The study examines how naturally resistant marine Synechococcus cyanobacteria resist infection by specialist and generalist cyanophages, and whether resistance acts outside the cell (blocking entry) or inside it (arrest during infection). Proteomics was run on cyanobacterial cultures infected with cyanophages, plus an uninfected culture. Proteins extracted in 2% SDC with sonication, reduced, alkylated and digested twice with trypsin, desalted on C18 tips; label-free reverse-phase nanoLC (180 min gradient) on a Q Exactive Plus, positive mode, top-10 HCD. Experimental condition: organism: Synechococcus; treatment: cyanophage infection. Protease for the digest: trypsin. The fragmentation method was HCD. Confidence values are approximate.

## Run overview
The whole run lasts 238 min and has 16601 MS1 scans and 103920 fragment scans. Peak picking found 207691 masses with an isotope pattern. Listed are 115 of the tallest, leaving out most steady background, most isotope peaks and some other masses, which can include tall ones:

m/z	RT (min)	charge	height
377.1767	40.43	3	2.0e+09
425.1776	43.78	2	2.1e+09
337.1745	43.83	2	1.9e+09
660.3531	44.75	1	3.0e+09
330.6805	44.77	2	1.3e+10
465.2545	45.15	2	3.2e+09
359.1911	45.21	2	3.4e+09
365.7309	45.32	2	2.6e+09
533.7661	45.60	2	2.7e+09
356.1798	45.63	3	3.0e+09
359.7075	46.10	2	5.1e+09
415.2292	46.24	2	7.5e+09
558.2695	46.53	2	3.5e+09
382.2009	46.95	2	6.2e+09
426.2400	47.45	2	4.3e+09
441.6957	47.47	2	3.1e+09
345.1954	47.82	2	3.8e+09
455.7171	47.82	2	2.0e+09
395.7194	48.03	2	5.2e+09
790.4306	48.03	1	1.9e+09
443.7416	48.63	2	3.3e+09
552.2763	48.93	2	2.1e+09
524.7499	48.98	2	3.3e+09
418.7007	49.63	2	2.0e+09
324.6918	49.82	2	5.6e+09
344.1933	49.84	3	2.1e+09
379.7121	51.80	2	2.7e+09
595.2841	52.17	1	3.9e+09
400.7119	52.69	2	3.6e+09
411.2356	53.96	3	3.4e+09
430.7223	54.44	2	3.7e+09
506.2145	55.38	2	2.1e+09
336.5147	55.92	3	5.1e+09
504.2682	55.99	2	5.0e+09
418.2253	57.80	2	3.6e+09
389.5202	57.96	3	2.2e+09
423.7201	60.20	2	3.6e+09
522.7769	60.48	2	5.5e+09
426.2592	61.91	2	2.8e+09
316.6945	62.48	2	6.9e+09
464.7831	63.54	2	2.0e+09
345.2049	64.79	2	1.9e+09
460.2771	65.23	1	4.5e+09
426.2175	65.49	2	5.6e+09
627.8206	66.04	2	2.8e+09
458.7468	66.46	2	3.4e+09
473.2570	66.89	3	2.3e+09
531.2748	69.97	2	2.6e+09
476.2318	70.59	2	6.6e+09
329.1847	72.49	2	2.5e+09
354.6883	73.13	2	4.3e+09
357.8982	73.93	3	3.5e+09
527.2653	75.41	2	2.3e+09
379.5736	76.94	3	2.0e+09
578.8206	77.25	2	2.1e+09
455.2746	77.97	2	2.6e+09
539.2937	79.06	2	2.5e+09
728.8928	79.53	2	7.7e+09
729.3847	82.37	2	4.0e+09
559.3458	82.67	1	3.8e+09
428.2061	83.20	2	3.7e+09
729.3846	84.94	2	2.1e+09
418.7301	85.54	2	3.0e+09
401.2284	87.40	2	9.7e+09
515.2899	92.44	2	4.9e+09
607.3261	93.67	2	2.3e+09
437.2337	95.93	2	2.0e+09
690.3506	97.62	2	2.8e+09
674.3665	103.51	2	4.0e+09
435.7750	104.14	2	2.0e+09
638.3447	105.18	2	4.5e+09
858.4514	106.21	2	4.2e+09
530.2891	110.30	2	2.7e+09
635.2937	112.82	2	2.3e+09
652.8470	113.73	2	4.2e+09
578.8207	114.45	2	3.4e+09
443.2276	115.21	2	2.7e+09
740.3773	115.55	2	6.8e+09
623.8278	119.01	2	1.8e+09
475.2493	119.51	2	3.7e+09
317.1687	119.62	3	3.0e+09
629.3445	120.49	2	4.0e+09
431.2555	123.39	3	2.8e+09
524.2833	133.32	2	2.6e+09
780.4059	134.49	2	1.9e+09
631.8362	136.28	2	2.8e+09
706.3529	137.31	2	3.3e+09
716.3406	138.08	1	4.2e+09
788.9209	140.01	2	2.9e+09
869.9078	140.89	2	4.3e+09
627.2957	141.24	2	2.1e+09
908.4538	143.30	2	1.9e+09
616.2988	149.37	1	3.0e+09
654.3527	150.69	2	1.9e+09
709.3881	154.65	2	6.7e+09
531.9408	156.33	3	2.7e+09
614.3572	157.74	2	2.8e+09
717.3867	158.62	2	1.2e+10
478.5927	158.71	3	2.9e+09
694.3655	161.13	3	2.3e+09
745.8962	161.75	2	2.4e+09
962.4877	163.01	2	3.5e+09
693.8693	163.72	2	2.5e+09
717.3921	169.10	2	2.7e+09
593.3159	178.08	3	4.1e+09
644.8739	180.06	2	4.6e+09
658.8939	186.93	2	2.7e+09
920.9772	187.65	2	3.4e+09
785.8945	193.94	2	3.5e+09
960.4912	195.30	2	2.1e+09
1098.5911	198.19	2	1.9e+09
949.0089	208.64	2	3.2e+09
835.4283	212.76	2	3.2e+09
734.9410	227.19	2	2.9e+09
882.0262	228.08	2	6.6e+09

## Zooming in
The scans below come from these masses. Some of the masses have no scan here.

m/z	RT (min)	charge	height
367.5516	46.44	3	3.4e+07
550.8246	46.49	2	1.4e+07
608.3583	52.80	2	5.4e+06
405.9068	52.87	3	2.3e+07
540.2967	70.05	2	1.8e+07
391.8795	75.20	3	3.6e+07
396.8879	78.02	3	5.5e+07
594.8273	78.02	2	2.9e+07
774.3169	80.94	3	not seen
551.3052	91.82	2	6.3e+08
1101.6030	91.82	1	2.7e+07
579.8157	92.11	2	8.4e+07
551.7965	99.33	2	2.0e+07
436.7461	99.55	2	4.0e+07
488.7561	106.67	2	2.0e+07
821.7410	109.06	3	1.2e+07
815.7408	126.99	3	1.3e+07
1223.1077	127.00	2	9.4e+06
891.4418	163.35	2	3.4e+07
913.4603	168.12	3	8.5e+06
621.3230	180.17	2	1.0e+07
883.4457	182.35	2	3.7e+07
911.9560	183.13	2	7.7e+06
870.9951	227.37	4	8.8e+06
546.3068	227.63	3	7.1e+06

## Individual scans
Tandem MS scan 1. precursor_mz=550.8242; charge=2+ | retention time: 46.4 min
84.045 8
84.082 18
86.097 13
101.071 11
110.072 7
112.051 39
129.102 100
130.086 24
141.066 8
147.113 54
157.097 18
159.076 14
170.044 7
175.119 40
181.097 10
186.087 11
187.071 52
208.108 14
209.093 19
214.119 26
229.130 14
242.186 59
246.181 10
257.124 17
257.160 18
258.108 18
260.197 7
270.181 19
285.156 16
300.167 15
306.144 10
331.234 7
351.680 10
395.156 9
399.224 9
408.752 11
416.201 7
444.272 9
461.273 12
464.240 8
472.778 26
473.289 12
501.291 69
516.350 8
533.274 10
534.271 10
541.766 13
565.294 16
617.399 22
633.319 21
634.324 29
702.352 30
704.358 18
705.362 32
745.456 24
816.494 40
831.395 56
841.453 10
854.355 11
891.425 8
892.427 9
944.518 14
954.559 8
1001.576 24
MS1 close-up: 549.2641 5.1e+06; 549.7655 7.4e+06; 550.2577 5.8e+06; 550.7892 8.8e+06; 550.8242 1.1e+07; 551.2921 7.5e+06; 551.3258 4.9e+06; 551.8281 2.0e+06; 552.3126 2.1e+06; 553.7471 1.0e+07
Fragment matches: 147.113 = y_1 +K | 260.197 = y_2 +I | 331.234 = y_3 +A | 516.350 = y_4 +K(+57.02) | 617.399 = y_5 +T | 745.456 = y_6 +Q | 816.494 = y_7 +A | 408.752 = y_7++ | 444.272 = y_8++ +A | 472.778 = y_9++ +G | 1001.576 = y_10 +G | 501.291 = y_10++ | 157.097 = b_2 +VG | 214.119 = b_3 +G | 285.156 = b_4 +A | 841.453 = b_9 | 130.086 = y_1-NH3 | 242.186 = y_2-H2O | 129.102 = a_2 | 257.160 = a_4 | 186.087 = int(GGA) | 257.124 = int(GGAA) | 84.045 = Q-NH3 immonium | 84.082 = K-NH3 immonium | 86.097 = L/I immonium | 101.071 = Q immonium
Hits:
#1 VGGAAQTK(+57.02)AIK 90%

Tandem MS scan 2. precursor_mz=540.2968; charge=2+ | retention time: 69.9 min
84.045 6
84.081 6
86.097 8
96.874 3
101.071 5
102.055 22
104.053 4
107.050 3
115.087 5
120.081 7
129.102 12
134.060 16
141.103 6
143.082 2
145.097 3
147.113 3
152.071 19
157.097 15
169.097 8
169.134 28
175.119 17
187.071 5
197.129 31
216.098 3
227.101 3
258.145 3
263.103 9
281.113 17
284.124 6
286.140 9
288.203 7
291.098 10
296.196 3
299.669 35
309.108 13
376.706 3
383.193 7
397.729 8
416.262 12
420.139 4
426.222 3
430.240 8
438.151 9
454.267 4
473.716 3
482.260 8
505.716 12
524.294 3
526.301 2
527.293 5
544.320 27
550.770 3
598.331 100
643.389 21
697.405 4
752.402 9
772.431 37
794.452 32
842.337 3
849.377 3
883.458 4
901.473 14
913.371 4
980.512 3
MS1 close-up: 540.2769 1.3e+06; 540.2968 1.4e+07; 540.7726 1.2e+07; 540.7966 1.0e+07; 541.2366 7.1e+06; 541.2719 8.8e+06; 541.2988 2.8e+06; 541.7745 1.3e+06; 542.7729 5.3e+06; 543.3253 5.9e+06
Fragment matches: 175.119 = y_1 +R | 430.240 = y_4 +PAS | 598.331 = y_6 +PA | 299.669 = y_6++ | 697.405 = y_7 +V | 794.452 = y_8 +P | 397.729 = y_8++ | 980.512 = y_10 +GE | 157.097 = b_2 +VG | 286.140 = b_3 +E | 383.193 = b_4 +P | 482.260 = b_5 +V | 129.102 = a_2 | 258.145 = a_3 | 454.267 = a_5 | 284.124 = int(GEP) | 84.045 = E-H2O immonium | 102.055 = E immonium
Hits:
#1 VGEPVPAPASR 99%

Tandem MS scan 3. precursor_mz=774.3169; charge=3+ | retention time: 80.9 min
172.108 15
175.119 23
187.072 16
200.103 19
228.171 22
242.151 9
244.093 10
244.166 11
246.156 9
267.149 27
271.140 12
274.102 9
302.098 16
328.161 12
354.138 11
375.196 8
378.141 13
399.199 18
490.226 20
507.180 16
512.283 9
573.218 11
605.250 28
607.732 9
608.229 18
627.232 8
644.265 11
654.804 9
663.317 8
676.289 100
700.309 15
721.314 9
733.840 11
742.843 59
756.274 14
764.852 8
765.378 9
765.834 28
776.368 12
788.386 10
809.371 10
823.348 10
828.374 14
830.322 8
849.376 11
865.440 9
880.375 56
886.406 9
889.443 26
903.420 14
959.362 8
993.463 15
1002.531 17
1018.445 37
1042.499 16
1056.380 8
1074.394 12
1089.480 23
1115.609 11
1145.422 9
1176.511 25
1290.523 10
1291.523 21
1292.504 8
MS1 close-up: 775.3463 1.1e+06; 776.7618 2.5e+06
Fragment matches: 175.119 = y_1 +R | 246.156 = y_2 +A | 375.196 = y_3 +E | 490.226 = y_4 +D | 605.250 = y_5 +D | 676.289 = y_6 +A | 903.420 = y_8 +QV | 1018.445 = y_9 +D | 1089.480 = y_10 +A | 1176.511 = y_11 +S | 573.218 = b_5 | 644.265 = b_6 +A | 830.322 = b_8 +EG | 959.362 = b_9 +E | 1074.394 = b_10 +D | 1145.422 = b_11 +A | 354.138 = b_3-NH3 | 627.232 = b_6-NH3 | 756.274 = b_7-NH3 | 1056.380 = b_10-H2O | 274.102 = int(SDA) | 302.098 = int(GED)
Hits:
#1 QNQSDAEGEDASADQVADDEAR 99%

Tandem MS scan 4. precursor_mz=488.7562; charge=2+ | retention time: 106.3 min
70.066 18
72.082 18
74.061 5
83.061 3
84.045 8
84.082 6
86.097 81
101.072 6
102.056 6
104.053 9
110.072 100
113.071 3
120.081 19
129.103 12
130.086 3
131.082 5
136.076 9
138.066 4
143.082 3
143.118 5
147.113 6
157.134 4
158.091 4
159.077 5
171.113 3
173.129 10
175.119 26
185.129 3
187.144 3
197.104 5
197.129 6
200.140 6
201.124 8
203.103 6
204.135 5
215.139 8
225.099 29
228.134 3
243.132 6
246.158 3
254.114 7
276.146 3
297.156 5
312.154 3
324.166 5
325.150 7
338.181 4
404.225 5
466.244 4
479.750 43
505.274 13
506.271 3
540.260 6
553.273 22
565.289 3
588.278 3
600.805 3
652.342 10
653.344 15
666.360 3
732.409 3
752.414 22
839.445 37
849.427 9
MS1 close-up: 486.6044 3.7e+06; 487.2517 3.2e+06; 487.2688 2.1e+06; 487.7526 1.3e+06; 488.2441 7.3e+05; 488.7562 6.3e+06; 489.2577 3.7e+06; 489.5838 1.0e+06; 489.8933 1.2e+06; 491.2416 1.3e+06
Fragment matches: 175.119 = y_1 +R | 540.260 = y_4 +SFM | 653.344 = y_5 +I | 752.414 = y_6 +V | 839.445 = y_7 +S | 225.099 = b_2 +HS | 324.166 = b_3 +V | 158.091 = y_1-NH3 | 506.271 = b_5-H2O | 197.104 = a_2 | 479.750 = p-H2O++ | 173.129 = int(IS-CO) | 201.124 = int(IS) | 72.082 = V immonium | 86.097 = L/I immonium | 104.053 = M immonium | 110.072 = H immonium | 120.081 = F immonium
Hits:
#1 HSVISFMR 99%

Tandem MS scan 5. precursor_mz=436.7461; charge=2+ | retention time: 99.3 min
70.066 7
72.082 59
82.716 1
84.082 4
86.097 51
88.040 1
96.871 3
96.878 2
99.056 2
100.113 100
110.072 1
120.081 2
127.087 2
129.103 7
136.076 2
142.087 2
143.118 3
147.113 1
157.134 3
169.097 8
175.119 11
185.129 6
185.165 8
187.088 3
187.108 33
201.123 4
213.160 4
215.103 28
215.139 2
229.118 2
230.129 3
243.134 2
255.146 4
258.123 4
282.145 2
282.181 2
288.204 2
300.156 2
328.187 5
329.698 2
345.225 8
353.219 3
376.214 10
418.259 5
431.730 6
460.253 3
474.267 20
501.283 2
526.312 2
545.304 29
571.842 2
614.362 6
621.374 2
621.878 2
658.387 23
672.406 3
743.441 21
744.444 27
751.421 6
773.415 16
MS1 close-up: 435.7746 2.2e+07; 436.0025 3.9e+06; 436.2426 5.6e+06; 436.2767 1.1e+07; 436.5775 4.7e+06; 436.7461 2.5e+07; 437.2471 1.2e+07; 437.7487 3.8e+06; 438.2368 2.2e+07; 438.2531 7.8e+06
Fragment matches: 175.119 = y_1 +R | 345.225 = y_3 +AV | 474.267 = y_4 +E | 545.304 = y_5 +A | 658.387 = y_6 +L | 329.698 = y_6++ | 773.415 = y_7 +D | 215.103 = b_2 +VD | 328.187 = b_3 +L | 187.108 = a_2 | 157.134 = int(LA-CO) | 185.129 = int(LA) | 201.123 = int(DL-CO) | 229.118 = int(DL) | 300.156 = int(DLA) | 72.082 = V immonium | 86.097 = L/I immonium | 88.040 = D immonium
Hits:
#1 VDLAEAVR 99%

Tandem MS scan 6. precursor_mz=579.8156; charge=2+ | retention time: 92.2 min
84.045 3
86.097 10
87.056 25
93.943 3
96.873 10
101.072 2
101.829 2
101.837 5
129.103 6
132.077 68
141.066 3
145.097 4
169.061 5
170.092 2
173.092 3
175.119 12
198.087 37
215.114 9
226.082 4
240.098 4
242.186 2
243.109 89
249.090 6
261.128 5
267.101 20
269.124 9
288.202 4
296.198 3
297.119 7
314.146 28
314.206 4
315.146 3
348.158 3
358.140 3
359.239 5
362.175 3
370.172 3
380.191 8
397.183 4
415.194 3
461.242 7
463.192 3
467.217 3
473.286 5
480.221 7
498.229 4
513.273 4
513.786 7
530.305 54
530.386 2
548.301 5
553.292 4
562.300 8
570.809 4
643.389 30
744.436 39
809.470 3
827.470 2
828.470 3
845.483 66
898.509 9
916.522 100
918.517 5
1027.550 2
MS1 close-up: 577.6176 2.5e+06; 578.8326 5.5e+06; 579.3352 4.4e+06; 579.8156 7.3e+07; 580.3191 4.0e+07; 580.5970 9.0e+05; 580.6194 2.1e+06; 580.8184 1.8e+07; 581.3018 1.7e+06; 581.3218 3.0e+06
Fragment matches: 175.119 = y_1 +R | 288.202 = y_2 +L | 359.239 = y_3 +A | 473.286 = y_4 +N | 530.305 = y_5 +G | 643.389 = y_6 +L | 744.436 = y_7 +T | 845.483 = y_8 +T | 916.522 = y_9 +A | 243.109 = b_2 +(+57.02)-GQ | 314.146 = b_3 +A | 415.194 = b_4 +T | 513.273 = y_5-NH3 | 827.470 = y_8-H2O | 898.509 = y_9-H2O | 1027.550 = y_10-NH3 | 513.786 = y_10-H2O++ | 226.082 = b_2-NH3 | 297.119 = b_3-NH3 | 397.183 = b_4-H2O | 498.229 = b_5-H2O | 87.056 = a_1 | 215.114 = a_2 | 570.809 = p-H2O++ | 145.097 = int(AT-CO) | 173.092 = int(AT) | 84.045 = Q-NH3 immonium | 86.097 = L/I immonium | 101.072 = Q immonium
Hits:
#1 (+57.02)-GQATTLGNALR 70%
#2 none of these 30%

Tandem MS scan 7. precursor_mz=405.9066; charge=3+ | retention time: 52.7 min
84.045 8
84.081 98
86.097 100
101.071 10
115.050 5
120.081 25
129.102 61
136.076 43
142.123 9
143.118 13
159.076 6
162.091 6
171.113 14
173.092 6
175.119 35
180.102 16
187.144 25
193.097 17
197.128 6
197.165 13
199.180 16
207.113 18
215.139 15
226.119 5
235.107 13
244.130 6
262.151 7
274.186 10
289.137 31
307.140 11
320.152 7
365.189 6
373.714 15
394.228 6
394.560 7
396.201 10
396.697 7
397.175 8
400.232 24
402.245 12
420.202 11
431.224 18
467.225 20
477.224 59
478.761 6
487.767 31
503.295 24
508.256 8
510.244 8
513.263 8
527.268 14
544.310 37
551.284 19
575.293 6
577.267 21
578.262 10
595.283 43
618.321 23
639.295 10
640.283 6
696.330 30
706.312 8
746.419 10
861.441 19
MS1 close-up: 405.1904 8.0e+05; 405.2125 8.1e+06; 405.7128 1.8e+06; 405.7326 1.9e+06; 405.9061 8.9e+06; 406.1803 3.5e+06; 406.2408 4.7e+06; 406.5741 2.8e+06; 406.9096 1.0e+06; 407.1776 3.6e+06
Fragment matches: 175.119 = y_1 +R | 274.186 = y_2 +V | 402.245 = y_3 +Q | 503.295 = y_4 +T | 618.321 = y_5 +D | 746.419 = y_6 +K | 373.714 = y_6++ | 861.441 = y_7 +D | 431.224 = y_7++ | 487.767 = y_8++ +I | 544.310 = y_9++ +L | 478.761 = y_8-H2O++ | 400.232 = p-NH3+++ | 84.045 = Q-NH3 immonium | 84.081 = K-NH3 immonium | 86.097 = L/I immonium | 101.071 = Q immonium
Hits:
#1 KLIDKDTQVR 99%

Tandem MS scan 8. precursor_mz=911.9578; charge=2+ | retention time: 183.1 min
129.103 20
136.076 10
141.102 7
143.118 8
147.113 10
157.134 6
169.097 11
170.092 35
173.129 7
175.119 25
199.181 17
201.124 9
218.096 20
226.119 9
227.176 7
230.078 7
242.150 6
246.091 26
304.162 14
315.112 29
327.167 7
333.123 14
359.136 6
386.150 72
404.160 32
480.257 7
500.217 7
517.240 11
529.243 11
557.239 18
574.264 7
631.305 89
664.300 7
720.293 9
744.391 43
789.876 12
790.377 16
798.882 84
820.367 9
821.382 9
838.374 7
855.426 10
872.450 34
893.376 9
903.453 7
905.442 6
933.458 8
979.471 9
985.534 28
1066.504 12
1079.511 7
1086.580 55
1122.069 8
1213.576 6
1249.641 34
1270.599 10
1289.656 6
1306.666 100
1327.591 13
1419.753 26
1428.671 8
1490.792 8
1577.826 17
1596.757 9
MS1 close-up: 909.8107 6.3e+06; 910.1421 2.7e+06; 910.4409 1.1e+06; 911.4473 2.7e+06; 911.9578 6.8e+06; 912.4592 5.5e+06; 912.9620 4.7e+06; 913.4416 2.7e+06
Fragment matches: 175.119 = y_1 +R | 304.162 = y_2 +E | 631.305 = y_5 +PTE | 744.391 = y_6 +L | 872.450 = y_7 +Q | 985.534 = y_8 +L | 1086.580 = y_9 +T | 1249.641 = y_10 +Y | 1306.666 = y_11 +G | 1419.753 = y_12 +L | 1490.792 = y_13 +A | 1577.826 = y_14 +S | 246.091 = b_2 +GM(+57.02) | 333.123 = b_3 +S | 404.160 = b_4 +A | 517.240 = b_5 +L | 574.264 = b_6 +G | 838.374 = b_8 +YT | 1079.511 = b_10 +LQ | 1289.656 = b_12 +LP | 855.426 = y_7-NH3 | 315.112 = b_3-H2O | 386.150 = b_4-H2O | 820.367 = b_8-H2O | 933.458 = b_9-H2O | 218.096 = a_2 | 242.150 = int(LQ) | 136.076 = Y immonium
Hits:
#1 GM(+57.02)SALGYTLQLPTEER 35%
#2 (+57.02)-GMSALGYTLQLPTEER 25%
#3 none of these 40%
Too few site-determining ions to place the modification firmly.

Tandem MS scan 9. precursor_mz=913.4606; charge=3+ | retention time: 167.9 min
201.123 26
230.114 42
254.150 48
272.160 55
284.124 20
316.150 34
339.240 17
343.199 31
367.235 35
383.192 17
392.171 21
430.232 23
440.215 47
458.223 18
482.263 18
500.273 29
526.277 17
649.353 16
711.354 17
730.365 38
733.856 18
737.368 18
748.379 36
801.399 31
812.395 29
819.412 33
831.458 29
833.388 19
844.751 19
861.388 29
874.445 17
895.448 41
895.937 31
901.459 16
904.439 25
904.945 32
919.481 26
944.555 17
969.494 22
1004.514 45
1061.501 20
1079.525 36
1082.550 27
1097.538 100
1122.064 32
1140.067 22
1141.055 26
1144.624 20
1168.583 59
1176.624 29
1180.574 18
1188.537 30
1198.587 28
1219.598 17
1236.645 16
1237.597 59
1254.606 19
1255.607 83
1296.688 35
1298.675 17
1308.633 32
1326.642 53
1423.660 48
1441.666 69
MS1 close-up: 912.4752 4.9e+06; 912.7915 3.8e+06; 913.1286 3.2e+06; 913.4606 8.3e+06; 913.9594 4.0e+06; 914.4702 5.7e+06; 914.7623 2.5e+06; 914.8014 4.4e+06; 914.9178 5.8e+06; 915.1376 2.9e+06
Fragment matches: 430.232 = y_4 | 901.459 = y_8 | 737.368 = y_13++ | 895.937 = y_16++ +DTT | 1141.055 = y_20++ | 230.114 = b_2 +TQ | 343.199 = b_3 +L
Hits:
#1 TQLILETFDTTPQM(+15.99)TVDVEKAPDK selected as M+2 75%
#2 none of these 25%

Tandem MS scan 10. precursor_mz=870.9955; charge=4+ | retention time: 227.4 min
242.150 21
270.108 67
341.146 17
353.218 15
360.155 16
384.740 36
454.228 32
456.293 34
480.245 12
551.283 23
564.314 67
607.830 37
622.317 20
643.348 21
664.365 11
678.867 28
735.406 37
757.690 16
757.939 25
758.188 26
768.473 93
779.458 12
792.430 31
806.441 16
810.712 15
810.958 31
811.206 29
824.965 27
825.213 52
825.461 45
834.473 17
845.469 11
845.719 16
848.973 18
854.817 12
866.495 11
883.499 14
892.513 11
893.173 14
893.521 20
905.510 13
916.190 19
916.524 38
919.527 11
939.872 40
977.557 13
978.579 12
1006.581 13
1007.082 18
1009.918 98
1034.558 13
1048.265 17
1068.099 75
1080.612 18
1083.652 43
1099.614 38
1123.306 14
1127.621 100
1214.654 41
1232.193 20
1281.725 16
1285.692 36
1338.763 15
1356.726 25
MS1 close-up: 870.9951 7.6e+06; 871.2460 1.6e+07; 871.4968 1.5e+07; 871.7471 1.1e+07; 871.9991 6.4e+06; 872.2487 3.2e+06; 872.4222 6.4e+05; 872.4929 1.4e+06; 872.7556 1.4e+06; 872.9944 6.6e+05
Fragment matches: 456.293 = y_4 | 768.473 = y_7 +PSK | 384.740 = y_7++ | 883.499 = y_8 +D | 1127.621 = y_10 +PF | 564.314 = y_10++ | 1214.654 = y_11 +S | 607.830 = y_11++ | 1285.692 = y_12 +A | 643.348 = y_12++ | 1356.726 = y_13 +A | 678.867 = y_13++ | 792.430 = y_15++ +NL | 848.973 = y_16++ +I | 905.510 = y_17++ +L | 1068.099 = y_20++ +PDL | 1232.193 = y_23++ +EAK | 1281.725 = y_24++ +V | 854.817 = y_24+++ | 892.513 = y_25+++ +L | 916.190 = y_26+++ +A | 939.872 = y_27+++ +A | 977.557 = y_28+++ +I | 1009.918 = y_29+++ +P | 1048.265 = y_30+++ +D | 1080.612 = y_31+++ +P | 810.712 = y_31++++ | 1099.614 = y_32+++ +G | 824.965 = y_32++++ | 1123.306 = y_33+++ +A | 242.150 = b_3 +LAG | 454.228 = b_5 +PD | 551.283 = b_6 +P | 664.365 = b_7 +I | 735.406 = b_8 +A | 806.441 = b_9 +A | 919.527 = b_10 +L | 1006.581 = b_20++ | 866.495 = p-H2O++++ | 270.108 = int(GPD) | 341.146 = int(AGPD) | 353.218 = int(PIAA) | 360.155 = int(PFD) | 810.958 = y_31++++ M+1 | 811.206 = y_31++++ M+2 | 825.213 = y_32++++ M+1 | 825.461 = y_32++++ M+2 | 916.524 = y_26+++ M+1 | 1007.082 = b_20++ M+1
Hits:
#1 LAGPDPIAALVEAKPDLLINLAASPFDPSKPALR 99%

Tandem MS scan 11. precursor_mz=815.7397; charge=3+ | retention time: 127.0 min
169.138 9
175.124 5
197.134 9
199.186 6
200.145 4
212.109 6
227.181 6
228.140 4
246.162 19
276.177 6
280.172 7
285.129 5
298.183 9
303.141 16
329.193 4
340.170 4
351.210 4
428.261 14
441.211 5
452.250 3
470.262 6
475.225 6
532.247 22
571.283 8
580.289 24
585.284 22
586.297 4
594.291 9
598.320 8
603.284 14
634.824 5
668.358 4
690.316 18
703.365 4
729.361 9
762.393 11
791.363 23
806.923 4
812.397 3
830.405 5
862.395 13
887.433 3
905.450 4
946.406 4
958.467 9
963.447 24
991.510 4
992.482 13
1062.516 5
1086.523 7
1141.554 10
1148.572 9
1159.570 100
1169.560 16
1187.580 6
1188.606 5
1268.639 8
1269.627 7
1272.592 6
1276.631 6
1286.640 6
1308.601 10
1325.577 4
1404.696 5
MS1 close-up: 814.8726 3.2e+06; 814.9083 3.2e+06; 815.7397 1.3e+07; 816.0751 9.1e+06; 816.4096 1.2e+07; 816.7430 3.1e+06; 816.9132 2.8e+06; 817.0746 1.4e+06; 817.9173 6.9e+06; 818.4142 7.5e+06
Fragment matches: 475.225 = y_5 | 532.247 = y_6 +G | 603.284 = y_7 +A | 690.316 = y_8 +S | 791.363 = y_9 +T | 862.395 = y_10 +A | 963.447 = y_11 +T | 1062.516 = y_12 +V | 1159.570 = y_13 +P | 580.289 = y_13++ | 470.262 = b_4 | 598.320 = b_5 +Q | 729.361 = b_6 +M | 830.405 = b_7 +T | 958.467 = b_8 +Q | 1086.523 = b_9 +Q | 1187.580 = b_10 +T | 1286.640 = b_11 +V | 1141.554 = y_13-H2O | 571.283 = y_13-H2O++ | 452.250 = b_4-H2O | 812.397 = b_7-H2O | 1169.560 = b_10-H2O | 1268.639 = b_11-H2O
Hits:
#1 ILDQQMTQQTVPVTATSAGGGDAR 99%

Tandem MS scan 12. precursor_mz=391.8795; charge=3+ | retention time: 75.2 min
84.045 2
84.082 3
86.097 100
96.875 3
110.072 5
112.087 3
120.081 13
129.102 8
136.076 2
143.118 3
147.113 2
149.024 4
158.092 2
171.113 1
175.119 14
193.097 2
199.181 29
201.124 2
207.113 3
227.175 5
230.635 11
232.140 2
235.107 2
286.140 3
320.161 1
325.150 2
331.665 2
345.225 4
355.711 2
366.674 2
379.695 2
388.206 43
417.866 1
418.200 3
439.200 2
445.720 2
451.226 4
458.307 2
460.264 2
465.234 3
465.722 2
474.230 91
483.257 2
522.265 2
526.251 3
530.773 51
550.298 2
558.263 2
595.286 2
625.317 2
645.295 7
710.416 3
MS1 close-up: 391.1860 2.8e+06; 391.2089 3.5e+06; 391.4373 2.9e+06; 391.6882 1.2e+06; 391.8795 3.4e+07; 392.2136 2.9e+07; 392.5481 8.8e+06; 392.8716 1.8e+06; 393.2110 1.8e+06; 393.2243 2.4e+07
Fragment matches: 175.119 = y_1 +R | 460.264 = y_3 +RE | 230.635 = y_3++ | 331.665 = y_5++ +SD | 388.206 = y_6++ +L | 445.720 = y_7++ +D | 474.230 = y_8++ +G | 530.773 = y_9++ +I | 227.175 = b_2 +II | 158.092 = y_1-NH3 | 558.263 = y_4-NH3 | 645.295 = y_5-NH3 | 379.695 = y_6-NH3++ | 465.722 = y_8-NH3++ | 522.265 = y_9-NH3++ | 199.181 = a_2 | 143.118 = int(IG-CO) | 171.113 = int(IG) | 201.124 = int(LS) | 286.140 = int(IGD) | 84.045 = E-H2O immonium | 86.097 = L/I immonium | 112.087 = R-NH3 immonium
Hits:
#1 IIGDLSDRER 99%

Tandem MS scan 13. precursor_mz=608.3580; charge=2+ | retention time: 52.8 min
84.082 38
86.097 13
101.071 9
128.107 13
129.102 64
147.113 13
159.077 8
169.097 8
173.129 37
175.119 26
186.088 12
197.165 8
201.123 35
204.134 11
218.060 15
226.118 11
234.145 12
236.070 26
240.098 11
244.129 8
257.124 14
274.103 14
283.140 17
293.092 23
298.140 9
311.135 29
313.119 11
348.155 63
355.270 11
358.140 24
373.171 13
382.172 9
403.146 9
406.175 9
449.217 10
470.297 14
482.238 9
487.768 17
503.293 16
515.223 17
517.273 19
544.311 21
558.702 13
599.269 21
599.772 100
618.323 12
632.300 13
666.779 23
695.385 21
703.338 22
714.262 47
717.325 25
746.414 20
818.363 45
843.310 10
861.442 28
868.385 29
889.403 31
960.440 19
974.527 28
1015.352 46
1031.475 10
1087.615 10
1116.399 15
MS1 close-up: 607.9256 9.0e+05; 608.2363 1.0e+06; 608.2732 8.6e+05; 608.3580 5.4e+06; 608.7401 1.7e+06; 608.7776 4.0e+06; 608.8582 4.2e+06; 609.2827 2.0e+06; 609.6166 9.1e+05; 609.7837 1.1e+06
The same neutral mass as scan 7, at another charge and at about the same time. Shared peaks include scan 7's y_1, y_4, y_5, y_6, y_7, y_8++ and y_9++.
Fragment matches: 175.119 = y_1 +R | 503.293 = y_4 +TQV | 618.323 = y_5 +D | 746.414 = y_6 +K | 861.442 = y_7 +D | 974.527 = y_8 +I | 487.768 = y_8++ | 1087.615 = y_9 +L | 544.311 = y_9++ | 355.270 = b_3 +KLI | 470.297 = b_4 +D | 84.082 = K-NH3 immonium | 86.097 = L/I immonium | 101.071 = Q immonium
Hits:
#1 KLIDKDTQVR 99%
Another precursor seems to contribute: QGAAADADAEAAR (2+), giving 186.088 = b_2 | 257.124 = b_3 | 517.273 = y_5 | 632.300 = y_6 | 703.338 = y_7 | 818.363 = y_8 | 889.403 = y_9 | 960.440 = y_10 | 1031.475 = y_11

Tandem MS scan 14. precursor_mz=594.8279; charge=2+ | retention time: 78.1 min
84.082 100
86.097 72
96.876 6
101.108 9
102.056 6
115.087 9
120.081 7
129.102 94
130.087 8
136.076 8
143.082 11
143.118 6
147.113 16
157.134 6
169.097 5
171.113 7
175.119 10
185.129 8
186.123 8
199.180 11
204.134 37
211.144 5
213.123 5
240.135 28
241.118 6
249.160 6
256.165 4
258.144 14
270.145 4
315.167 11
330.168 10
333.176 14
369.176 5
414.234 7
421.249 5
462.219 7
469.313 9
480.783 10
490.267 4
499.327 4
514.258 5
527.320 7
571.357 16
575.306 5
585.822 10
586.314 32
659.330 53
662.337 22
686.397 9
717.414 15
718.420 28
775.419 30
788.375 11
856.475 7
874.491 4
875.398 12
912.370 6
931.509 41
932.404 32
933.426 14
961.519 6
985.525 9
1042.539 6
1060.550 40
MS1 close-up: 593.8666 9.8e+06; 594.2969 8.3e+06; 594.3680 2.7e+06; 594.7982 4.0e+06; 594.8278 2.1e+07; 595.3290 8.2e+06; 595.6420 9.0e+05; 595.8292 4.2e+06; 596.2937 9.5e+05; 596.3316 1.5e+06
Fragment matches: 147.113 = y_1 +K | 204.134 = y_2 +G | 333.176 = y_3 +E | 462.219 = y_4 +E | 575.306 = y_5 +L | 662.337 = y_6 +S | 775.419 = y_7 +I | 874.491 = y_8 +V | 931.509 = y_9 +G | 1060.550 = y_10 +E | 258.144 = b_2 +KE | 315.167 = b_3 +G | 414.234 = b_4 +V | 527.320 = b_5 +I | 856.475 = b_8 +SLE | 985.525 = b_9 +E | 1042.539 = b_10 +G | 129.102 = y_1-H2O | 130.087 = y_1-NH3 | 186.123 = y_2-H2O | 240.135 = b_2-H2O | 241.118 = b_2-NH3 | 101.108 = a_1 | 499.327 = a_5 | 585.822 = p-H2O++ | 586.314 = p-NH3++ | 330.168 = int(SLE) | 84.082 = K-NH3 immonium | 86.097 = L/I immonium | 102.056 = E immonium
Hits:
#1 KEGVISLEEGK 99%

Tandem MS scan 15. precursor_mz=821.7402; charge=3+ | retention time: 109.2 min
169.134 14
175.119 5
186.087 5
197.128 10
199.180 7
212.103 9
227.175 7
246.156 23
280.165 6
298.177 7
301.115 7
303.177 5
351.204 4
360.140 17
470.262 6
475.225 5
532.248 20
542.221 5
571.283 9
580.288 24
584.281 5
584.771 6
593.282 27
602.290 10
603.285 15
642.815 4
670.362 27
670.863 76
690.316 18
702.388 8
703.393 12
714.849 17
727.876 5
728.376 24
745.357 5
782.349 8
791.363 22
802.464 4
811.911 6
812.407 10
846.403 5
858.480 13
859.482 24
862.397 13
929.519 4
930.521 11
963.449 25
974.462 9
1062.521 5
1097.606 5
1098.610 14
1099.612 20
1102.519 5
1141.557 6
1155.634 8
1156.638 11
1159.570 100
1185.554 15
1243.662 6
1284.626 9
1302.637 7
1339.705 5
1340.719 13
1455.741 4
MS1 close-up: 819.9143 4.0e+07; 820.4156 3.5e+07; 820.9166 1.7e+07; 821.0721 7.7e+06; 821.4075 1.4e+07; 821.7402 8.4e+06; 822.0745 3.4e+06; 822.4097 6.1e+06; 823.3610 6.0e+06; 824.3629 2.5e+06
Fragment matches: 175.119 = y_1 +R | 246.156 = y_2 +A | 475.225 = y_5 +GGD | 532.248 = y_6 +G | 603.285 = y_7 +A | 690.316 = y_8 +S | 791.363 = y_9 +T | 862.397 = y_10 +A | 963.449 = y_11 +T | 1062.521 = y_12 +V | 1159.570 = y_13 +P | 580.288 = y_13++ | 227.175 = b_2 +IL | 470.262 = b_4 +DQ | 745.357 = b_6 +QM(+15.99) | 846.403 = b_7 +T | 974.462 = b_8 +Q | 1102.519 = b_9 +Q | 1302.637 = b_11 +TV | 1141.557 = y_13-H2O | 571.283 = y_13-H2O++ | 1185.554 = b_10-H2O | 1284.626 = b_11-H2O | 199.180 = a_2 | 169.134 = int(VP-CO) | 186.087 = int(AGG) | 197.128 = int(VP) | 280.165 = int(TVP-H2O) | 298.177 = int(TVP) | 301.115 = int(GGDA)
Hits:
#1 ILDQQM(+15.99)TQQTVPVTATSAGGGDAR selected as M+2 99%

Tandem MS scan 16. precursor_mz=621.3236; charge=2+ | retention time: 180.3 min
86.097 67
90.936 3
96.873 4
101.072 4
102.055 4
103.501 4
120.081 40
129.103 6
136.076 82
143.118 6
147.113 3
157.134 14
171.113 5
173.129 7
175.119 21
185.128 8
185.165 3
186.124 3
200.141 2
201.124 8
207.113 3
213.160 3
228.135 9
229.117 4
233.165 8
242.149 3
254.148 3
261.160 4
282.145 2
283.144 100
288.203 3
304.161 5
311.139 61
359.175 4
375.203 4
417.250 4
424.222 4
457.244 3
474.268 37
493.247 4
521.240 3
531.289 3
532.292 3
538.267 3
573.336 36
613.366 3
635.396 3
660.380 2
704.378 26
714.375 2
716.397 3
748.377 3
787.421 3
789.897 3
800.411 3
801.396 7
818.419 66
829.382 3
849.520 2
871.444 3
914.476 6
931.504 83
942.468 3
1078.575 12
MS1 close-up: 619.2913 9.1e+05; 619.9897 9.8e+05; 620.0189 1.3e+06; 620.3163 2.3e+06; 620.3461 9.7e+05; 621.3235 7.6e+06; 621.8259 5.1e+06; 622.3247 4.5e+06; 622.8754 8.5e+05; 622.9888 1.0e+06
Fragment matches: 175.119 = y_1 +R | 304.161 = y_2 +E | 417.250 = y_3 +L | 474.268 = y_4 +G | 573.336 = y_5 +V | 704.378 = y_6 +M | 818.419 = y_7 +N | 931.504 = y_8 +L | 1078.575 = y_9 +F | 311.139 = b_2 +YF | 424.222 = b_3 +L | 538.267 = b_4 +N | 457.244 = y_4-NH3 | 800.411 = y_7-H2O | 801.396 = y_7-NH3 | 914.476 = y_8-NH3 | 521.240 = b_4-NH3 | 283.144 = a_2 | 143.118 = int(GL-CO) | 171.113 = int(GL) | 200.141 = int(LN-CO) | 228.135 = int(LN) | 233.165 = int(FL-CO) | 261.160 = int(FL) | 359.175 = int(LNM) | 375.203 = int(FLN) | 86.097 = L/I immonium | 102.055 = E immonium | 120.081 = F immonium | 136.076 = Y immonium
Hits:
#1 YFLNMVGLER 99%

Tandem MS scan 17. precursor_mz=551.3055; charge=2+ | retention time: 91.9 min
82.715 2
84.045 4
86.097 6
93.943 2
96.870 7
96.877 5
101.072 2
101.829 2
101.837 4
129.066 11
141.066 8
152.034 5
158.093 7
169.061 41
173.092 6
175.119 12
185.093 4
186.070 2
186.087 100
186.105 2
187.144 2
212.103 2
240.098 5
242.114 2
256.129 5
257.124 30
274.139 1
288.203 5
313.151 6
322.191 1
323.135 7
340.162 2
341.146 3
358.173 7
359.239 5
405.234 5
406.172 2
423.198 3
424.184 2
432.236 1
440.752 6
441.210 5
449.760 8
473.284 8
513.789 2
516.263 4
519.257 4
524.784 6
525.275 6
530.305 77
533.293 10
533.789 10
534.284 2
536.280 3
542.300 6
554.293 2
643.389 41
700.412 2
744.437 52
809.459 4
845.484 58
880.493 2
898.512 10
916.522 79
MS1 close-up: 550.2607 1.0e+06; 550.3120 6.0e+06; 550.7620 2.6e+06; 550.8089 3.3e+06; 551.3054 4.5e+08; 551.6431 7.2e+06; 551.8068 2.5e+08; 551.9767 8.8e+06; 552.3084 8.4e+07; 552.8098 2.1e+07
Fragment matches: 175.119 = y_1 +R | 288.203 = y_2 +L | 359.239 = y_3 +A | 473.284 = y_4 +N | 530.305 = y_5 +G | 643.389 = y_6 +L | 744.437 = y_7 +T | 845.484 = y_8 +T | 916.522 = y_9 +A | 186.087 = b_2 +GQ | 257.124 = b_3 +A | 358.173 = b_4 +T | 898.512 = y_9-H2O | 449.760 = y_9-H2O++ | 513.789 = y_10-H2O++ | 169.061 = b_2-NH3 | 240.098 = b_3-NH3 | 340.162 = b_4-H2O | 341.146 = b_4-NH3 | 441.210 = b_5-H2O | 554.293 = b_6-H2O | 158.093 = a_2 | 542.300 = p-H2O++ | 173.092 = int(AT) | 256.129 = int(ATT-H2O) | 274.139 = int(ATT) | 84.045 = Q-NH3 immonium | 86.097 = L/I immonium | 101.072 = Q immonium
Hits:
#1 GQATTLGNALR 99%

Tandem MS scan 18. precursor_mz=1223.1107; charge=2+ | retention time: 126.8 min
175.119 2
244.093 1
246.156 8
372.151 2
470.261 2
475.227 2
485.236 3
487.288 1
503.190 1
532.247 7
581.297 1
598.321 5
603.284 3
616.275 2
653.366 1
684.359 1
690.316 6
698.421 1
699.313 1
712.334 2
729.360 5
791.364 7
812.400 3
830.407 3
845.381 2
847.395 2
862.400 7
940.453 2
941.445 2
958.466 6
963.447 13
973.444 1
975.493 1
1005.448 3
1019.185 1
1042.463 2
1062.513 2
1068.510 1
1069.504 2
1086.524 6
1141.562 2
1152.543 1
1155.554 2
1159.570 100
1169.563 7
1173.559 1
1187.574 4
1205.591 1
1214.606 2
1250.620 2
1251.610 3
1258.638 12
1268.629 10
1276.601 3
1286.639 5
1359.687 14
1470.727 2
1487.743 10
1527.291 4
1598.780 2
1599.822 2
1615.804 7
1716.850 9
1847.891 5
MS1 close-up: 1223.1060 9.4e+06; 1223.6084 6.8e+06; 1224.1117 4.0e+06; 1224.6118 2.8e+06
Same neutral mass as scan 11, in a different charge state and at about the same time. The peaks in common include scan 11's y_6, y_7, y_8, y_9, y_10, y_11, y_12 and y_13.
Fragment matches: 175.119 = y_1 +R | 246.156 = y_2 +A | 475.227 = y_5 +GGD | 532.247 = y_6 +G | 603.284 = y_7 +A | 690.316 = y_8 +S | 791.364 = y_9 +T | 862.400 = y_10 +A | 963.447 = y_11 +T | 1062.513 = y_12 +V | 1159.570 = y_13 +P | 1258.638 = y_14 +V | 1359.687 = y_15 +T | 1487.743 = y_16 +Q | 1615.804 = y_17 +Q | 1716.850 = y_18 +T | 1847.891 = y_19 +M | 470.261 = b_4 | 598.321 = b_5 +Q | 729.360 = b_6 +M | 830.407 = b_7 +T | 958.466 = b_8 +Q | 1086.524 = b_9 +Q | 1187.574 = b_10 +T | 1286.639 = b_11 +V | 845.381 = y_10-NH3 | 1141.562 = y_13-H2O | 1470.727 = y_16-NH3 | 1598.780 = y_17-NH3 | 581.297 = b_5-NH3 | 712.334 = b_6-NH3 | 812.400 = b_7-H2O | 940.453 = b_8-H2O | 941.445 = b_8-NH3 | 1068.510 = b_9-H2O | 1069.504 = b_9-NH3 | 1169.563 = b_10-H2O | 1268.629 = b_11-H2O | 244.093 = int(DQ) | 372.151 = int(DQQ) | 485.236 = int(LDQQ) | 503.190 = int(DQQM)
Hits:
#1 ILDQQMTQQTVPVTATSAGGGDAR 99%

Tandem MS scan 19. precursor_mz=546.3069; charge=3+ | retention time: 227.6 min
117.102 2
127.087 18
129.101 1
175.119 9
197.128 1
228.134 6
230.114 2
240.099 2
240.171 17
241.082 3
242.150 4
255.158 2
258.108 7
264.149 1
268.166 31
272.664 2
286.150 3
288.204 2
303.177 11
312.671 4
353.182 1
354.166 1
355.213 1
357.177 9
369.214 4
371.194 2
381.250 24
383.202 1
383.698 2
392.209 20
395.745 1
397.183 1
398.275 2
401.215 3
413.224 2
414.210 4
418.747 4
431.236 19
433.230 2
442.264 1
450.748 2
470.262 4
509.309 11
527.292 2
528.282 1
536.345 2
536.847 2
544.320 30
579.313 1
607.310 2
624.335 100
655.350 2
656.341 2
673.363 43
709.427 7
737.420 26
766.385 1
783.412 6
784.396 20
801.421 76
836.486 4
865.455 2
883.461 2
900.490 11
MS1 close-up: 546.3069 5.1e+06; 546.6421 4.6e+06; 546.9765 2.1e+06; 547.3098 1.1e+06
Fragment matches: 175.119 = y_1 +R | 303.177 = y_2 +Q | 431.236 = y_3 +Q | 544.320 = y_4 +L | 272.664 = y_4++ | 673.363 = y_5 +E | 801.421 = y_6 +Q | 401.215 = y_6++ | 900.490 = y_7 +V | 450.748 = y_7++ | 268.166 = b_2 +(+57.02)-PL | 381.250 = b_3 +L | 509.309 = b_4 +Q | 624.335 = b_5 +D | 737.420 = b_6 +L | 836.486 = b_7 +V | 286.150 = y_2-NH3 | 413.224 = y_3-H2O | 414.210 = y_3-NH3 | 527.292 = y_4-NH3 | 264.149 = y_4-NH3++ | 655.350 = y_5-H2O | 656.341 = y_5-NH3 | 783.412 = y_6-H2O | 784.396 = y_6-NH3 | 392.209 = y_6-H2O++ | 883.461 = y_7-NH3 | 607.310 = b_5-NH3 | 127.087 = a_1 | 240.171 = a_2 | 709.427 = a_6 | 228.134 = int(VQ) | 230.114 = int(QE-CO) | 240.099 = int(QE-H2O) | 242.150 = int(LQ) | 258.108 = int(QE) | 353.182 = int(QEL-H2O) | 357.177 = int(LQD) | 371.194 = int(QEL) | 470.262 = int(LLQD)
Hits:
#1 (+57.02)-PLLQDLVQELQQR 70%
#2 none of these 30%

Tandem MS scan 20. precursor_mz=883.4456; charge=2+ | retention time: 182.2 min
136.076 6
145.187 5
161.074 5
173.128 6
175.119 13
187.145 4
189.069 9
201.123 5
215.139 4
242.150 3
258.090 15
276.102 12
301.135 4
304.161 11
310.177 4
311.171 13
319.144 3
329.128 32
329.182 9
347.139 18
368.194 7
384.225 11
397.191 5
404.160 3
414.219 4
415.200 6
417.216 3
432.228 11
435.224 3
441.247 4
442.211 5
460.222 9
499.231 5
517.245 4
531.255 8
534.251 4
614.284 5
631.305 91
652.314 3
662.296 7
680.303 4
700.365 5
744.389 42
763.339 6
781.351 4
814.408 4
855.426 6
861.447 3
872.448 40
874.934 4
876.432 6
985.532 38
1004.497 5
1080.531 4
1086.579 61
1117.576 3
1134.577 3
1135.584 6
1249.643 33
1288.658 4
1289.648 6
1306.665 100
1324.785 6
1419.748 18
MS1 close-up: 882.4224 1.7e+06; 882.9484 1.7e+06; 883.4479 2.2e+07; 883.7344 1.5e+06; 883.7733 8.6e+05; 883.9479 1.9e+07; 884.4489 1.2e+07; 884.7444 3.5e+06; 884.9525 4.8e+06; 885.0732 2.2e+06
Fragment matches: 175.119 = y_1 +R | 304.161 = y_2 +E | 534.251 = y_4 +TE | 631.305 = y_5 +P | 744.389 = y_6 +L | 872.448 = y_7 +Q | 985.532 = y_8 +L | 1086.579 = y_9 +T | 1249.643 = y_10 +Y | 1306.665 = y_11 +G | 1419.748 = y_12 +L | 189.069 = b_2 +GM | 276.102 = b_3 +S | 347.139 = b_4 +A | 460.222 = b_5 +L | 517.245 = b_6 +G | 680.303 = b_7 +Y | 781.351 = b_8 +T | 1135.584 = b_11 +LQL | 614.284 = y_5-NH3 | 855.426 = y_7-NH3 | 1288.658 = y_11-H2O | 1289.648 = y_11-NH3 | 258.090 = b_3-H2O | 329.128 = b_4-H2O | 442.211 = b_5-H2O | 499.231 = b_6-H2O | 662.296 = b_7-H2O | 763.339 = b_8-H2O | 876.432 = b_9-H2O | 1004.497 = b_10-H2O | 1117.576 = b_11-H2O | 161.074 = a_2 | 319.144 = a_4 | 432.228 = a_5 | 652.314 = a_7 | 874.934 = p-NH3++ | 187.145 = int(TL-CO) | 215.139 = int(TL) | 242.150 = int(LQ) | 329.182 = int(SALG) | 435.224 = int(LGYT) | 136.076 = Y immonium
Hits:
#1 GMSALGYTLQLPTEER 99%

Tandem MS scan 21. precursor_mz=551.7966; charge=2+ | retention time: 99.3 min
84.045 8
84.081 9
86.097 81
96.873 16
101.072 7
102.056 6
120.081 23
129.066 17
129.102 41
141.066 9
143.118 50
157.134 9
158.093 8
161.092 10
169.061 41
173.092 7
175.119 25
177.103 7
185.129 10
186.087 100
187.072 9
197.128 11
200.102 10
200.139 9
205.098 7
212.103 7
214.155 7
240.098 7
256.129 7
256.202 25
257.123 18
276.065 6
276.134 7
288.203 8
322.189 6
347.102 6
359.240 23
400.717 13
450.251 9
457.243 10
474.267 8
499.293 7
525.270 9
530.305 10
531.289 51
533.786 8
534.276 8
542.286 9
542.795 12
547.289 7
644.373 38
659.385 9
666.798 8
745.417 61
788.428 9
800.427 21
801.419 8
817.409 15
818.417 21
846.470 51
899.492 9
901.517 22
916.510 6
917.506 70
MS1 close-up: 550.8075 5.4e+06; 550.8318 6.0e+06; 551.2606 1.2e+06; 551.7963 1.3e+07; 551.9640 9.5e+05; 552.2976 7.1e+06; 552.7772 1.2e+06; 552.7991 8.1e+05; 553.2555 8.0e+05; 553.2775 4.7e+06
Relative to scan 17, this peptide measures about 0.98 Da heavier. Shared peaks include that scan's b_2, b_3, y_1, y_2 and y_3. Moved by the same mass: that scan's y_4 to 474.267, y_5 to 531.289, y_6 to 644.373, y_7 to 745.417, y_8 to 846.470.
Fragment matches: 175.119 = y_1 +R | 288.203 = y_2 +L | 359.240 = y_3 +A | 474.267 = y_4 +N(+0.98) | 531.289 = y_5 +G | 644.373 = y_6 +L | 745.417 = y_7 +T | 846.470 = y_8 +T | 917.506 = y_9 +A | 186.087 = b_2 +GQ | 257.123 = b_3 +A | 457.243 = y_4-NH3 | 899.492 = y_9-H2O | 450.251 = y_9-H2O++ | 169.061 = b_2-NH3 | 240.098 = b_3-NH3 | 158.093 = a_2 | 542.795 = p-H2O++ | 157.134 = int(AL-CO) | 173.092 = int(AT) | 185.129 = int(AL) | 187.072 = int(N(+0.98)A) | 200.102 = int(QA) | 84.045 = Q-NH3 immonium | 86.097 = L/I immonium | 101.072 = Q immonium
Hits:
#1 GQATTLGN(+0.98)ALR 99%

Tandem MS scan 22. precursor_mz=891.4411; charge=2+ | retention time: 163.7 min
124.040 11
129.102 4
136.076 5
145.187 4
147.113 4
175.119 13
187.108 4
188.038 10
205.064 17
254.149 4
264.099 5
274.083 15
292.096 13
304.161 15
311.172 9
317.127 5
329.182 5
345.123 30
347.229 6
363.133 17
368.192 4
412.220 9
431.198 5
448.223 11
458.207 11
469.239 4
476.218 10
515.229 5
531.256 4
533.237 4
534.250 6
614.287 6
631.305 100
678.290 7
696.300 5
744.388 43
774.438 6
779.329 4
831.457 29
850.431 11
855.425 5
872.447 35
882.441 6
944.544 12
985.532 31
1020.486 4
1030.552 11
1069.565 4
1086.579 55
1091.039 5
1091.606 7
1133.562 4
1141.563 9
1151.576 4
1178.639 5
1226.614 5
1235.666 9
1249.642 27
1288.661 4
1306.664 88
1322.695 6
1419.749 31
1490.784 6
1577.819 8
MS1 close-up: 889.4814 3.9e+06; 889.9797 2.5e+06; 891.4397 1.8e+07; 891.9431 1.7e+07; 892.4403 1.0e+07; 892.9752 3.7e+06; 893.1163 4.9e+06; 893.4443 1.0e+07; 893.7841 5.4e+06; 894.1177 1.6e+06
Against scan 20, this peptide measures about 15.99 Da heavier. Shared peaks include scan 20's y_5, y_6, y_7, y_8, y_9, y_10, y_11 and y_12. Moved by the same mass: that scan's b_2 to 205.064, b_3 to 292.096, b_4 to 363.133, b_5 to 476.218, b_6 to 533.237.
Fragment matches: 175.119 = y_1 +R | 304.161 = y_2 +E | 534.250 = y_4 +TE | 631.305 = y_5 +P | 744.388 = y_6 +L | 872.447 = y_7 +Q | 985.532 = y_8 +L | 1086.579 = y_9 +T | 1249.642 = y_10 +Y | 1306.664 = y_11 +G | 1419.749 = y_12 +L | 1490.784 = y_13 +A | 1577.819 = y_14 +S | 205.064 = b_2 +GM(+15.99) | 292.096 = b_3 +S | 363.133 = b_4 +A | 476.218 = b_5 +L | 533.237 = b_6 +G | 696.300 = b_7 +Y | 1151.576 = b_11 | 855.425 = y_7-NH3 | 1288.661 = y_11-H2O | 274.083 = b_3-H2O | 345.123 = b_4-H2O | 412.220 = b_5-CH4SO | 458.207 = b_5-H2O | 469.239 = b_6-CH4SO | 515.229 = b_6-H2O | 678.290 = b_7-H2O | 1020.486 = b_10-H2O | 1133.562 = b_11-H2O | 264.099 = a_3 | 448.223 = a_5 | 882.441 = p-H2O++ | 329.182 = int(SALG) | 136.076 = Y immonium
Hits:
#1 GM(+15.99)SALGYTLQLPTEER 99%

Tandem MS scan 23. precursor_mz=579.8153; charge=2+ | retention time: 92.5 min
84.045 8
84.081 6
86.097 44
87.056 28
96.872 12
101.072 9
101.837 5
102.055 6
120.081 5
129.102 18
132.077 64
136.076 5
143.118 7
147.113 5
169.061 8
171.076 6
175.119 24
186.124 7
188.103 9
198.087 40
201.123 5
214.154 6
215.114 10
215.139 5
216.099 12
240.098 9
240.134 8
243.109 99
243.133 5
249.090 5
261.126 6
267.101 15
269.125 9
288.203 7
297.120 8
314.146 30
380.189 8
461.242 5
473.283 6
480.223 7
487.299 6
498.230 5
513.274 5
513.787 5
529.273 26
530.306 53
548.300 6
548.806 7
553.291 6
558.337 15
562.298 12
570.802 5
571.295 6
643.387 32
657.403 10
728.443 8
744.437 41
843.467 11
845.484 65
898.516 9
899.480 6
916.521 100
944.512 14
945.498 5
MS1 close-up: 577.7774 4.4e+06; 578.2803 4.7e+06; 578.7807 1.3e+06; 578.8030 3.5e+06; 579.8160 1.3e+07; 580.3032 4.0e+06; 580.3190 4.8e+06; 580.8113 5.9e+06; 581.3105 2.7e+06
Relative to scan 17, the neutral mass is about 57.02 Da heavier. The peaks in common include that scan's y_1, y_2, y_4, y_5, y_6, y_7, y_8 and y_9. Shifted by that mass: that scan's b_2 to 243.109, b_3 to 314.146.
Fragment matches: 175.119 = y_1 +R | 288.203 = y_2 +L | 473.283 = y_4 +NA | 530.306 = y_5 +G | 643.387 = y_6 +L | 744.437 = y_7 +T | 845.484 = y_8 +T | 916.521 = y_9 +A | 243.109 = b_2 +(+57.02)-GQ | 314.146 = b_3 +A | 513.274 = y_5-NH3 | 898.516 = y_9-H2O | 513.787 = y_10-H2O++ | 297.120 = b_3-NH3 | 498.230 = b_5-H2O | 87.056 = a_1 | 215.114 = a_2 | 215.139 = int(TL) | 84.045 = Q-NH3 immonium | 86.097 = L/I immonium | 101.072 = Q immonium
Hits:
#1 (+57.02)-GQATTLGNALR 70%
#2 none of these 30%

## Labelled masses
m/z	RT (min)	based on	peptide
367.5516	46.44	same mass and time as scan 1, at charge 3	VGGAAQTK(+57.02)AIK
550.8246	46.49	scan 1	VGGAAQTK(+57.02)AIK
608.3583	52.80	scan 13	KLIDKDTQVR
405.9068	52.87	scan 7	KLIDKDTQVR
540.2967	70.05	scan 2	VGEPVPAPASR
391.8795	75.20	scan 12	IIGDLSDRER
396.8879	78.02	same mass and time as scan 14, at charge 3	KEGVISLEEGK
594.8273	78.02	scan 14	KEGVISLEEGK
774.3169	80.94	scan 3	QNQSDAEGEDASADQVADDEAR
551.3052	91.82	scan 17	GQATTLGNALR
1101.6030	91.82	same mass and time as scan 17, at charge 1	GQATTLGNALR
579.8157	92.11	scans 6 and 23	(+57.02)-GQATTLGNALR (uncertain)
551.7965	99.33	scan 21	GQATTLGN(+0.98)ALR
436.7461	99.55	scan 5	VDLAEAVR
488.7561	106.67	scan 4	HSVISFMR
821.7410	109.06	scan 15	ILDQQM(+15.99)TQQTVPVTATSAGGGDAR selected as M+2
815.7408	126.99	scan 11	ILDQQMTQQTVPVTATSAGGGDAR
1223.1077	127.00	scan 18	ILDQQMTQQTVPVTATSAGGGDAR
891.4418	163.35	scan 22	GM(+15.99)SALGYTLQLPTEER
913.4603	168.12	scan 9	TQLILETFDTTPQM(+15.99)TVDVEKAPDK selected as M+2 (uncertain)
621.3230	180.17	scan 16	YFLNMVGLER
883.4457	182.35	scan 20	GMSALGYTLQLPTEER
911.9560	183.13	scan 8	GM(+57.02)SALGYTLQLPTEER (only a guess)
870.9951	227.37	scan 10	LAGPDPIAALVEAKPDLLINLAASPFDPSKPALR
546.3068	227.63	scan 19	(+57.02)-PLLQDLVQELQQR (uncertain)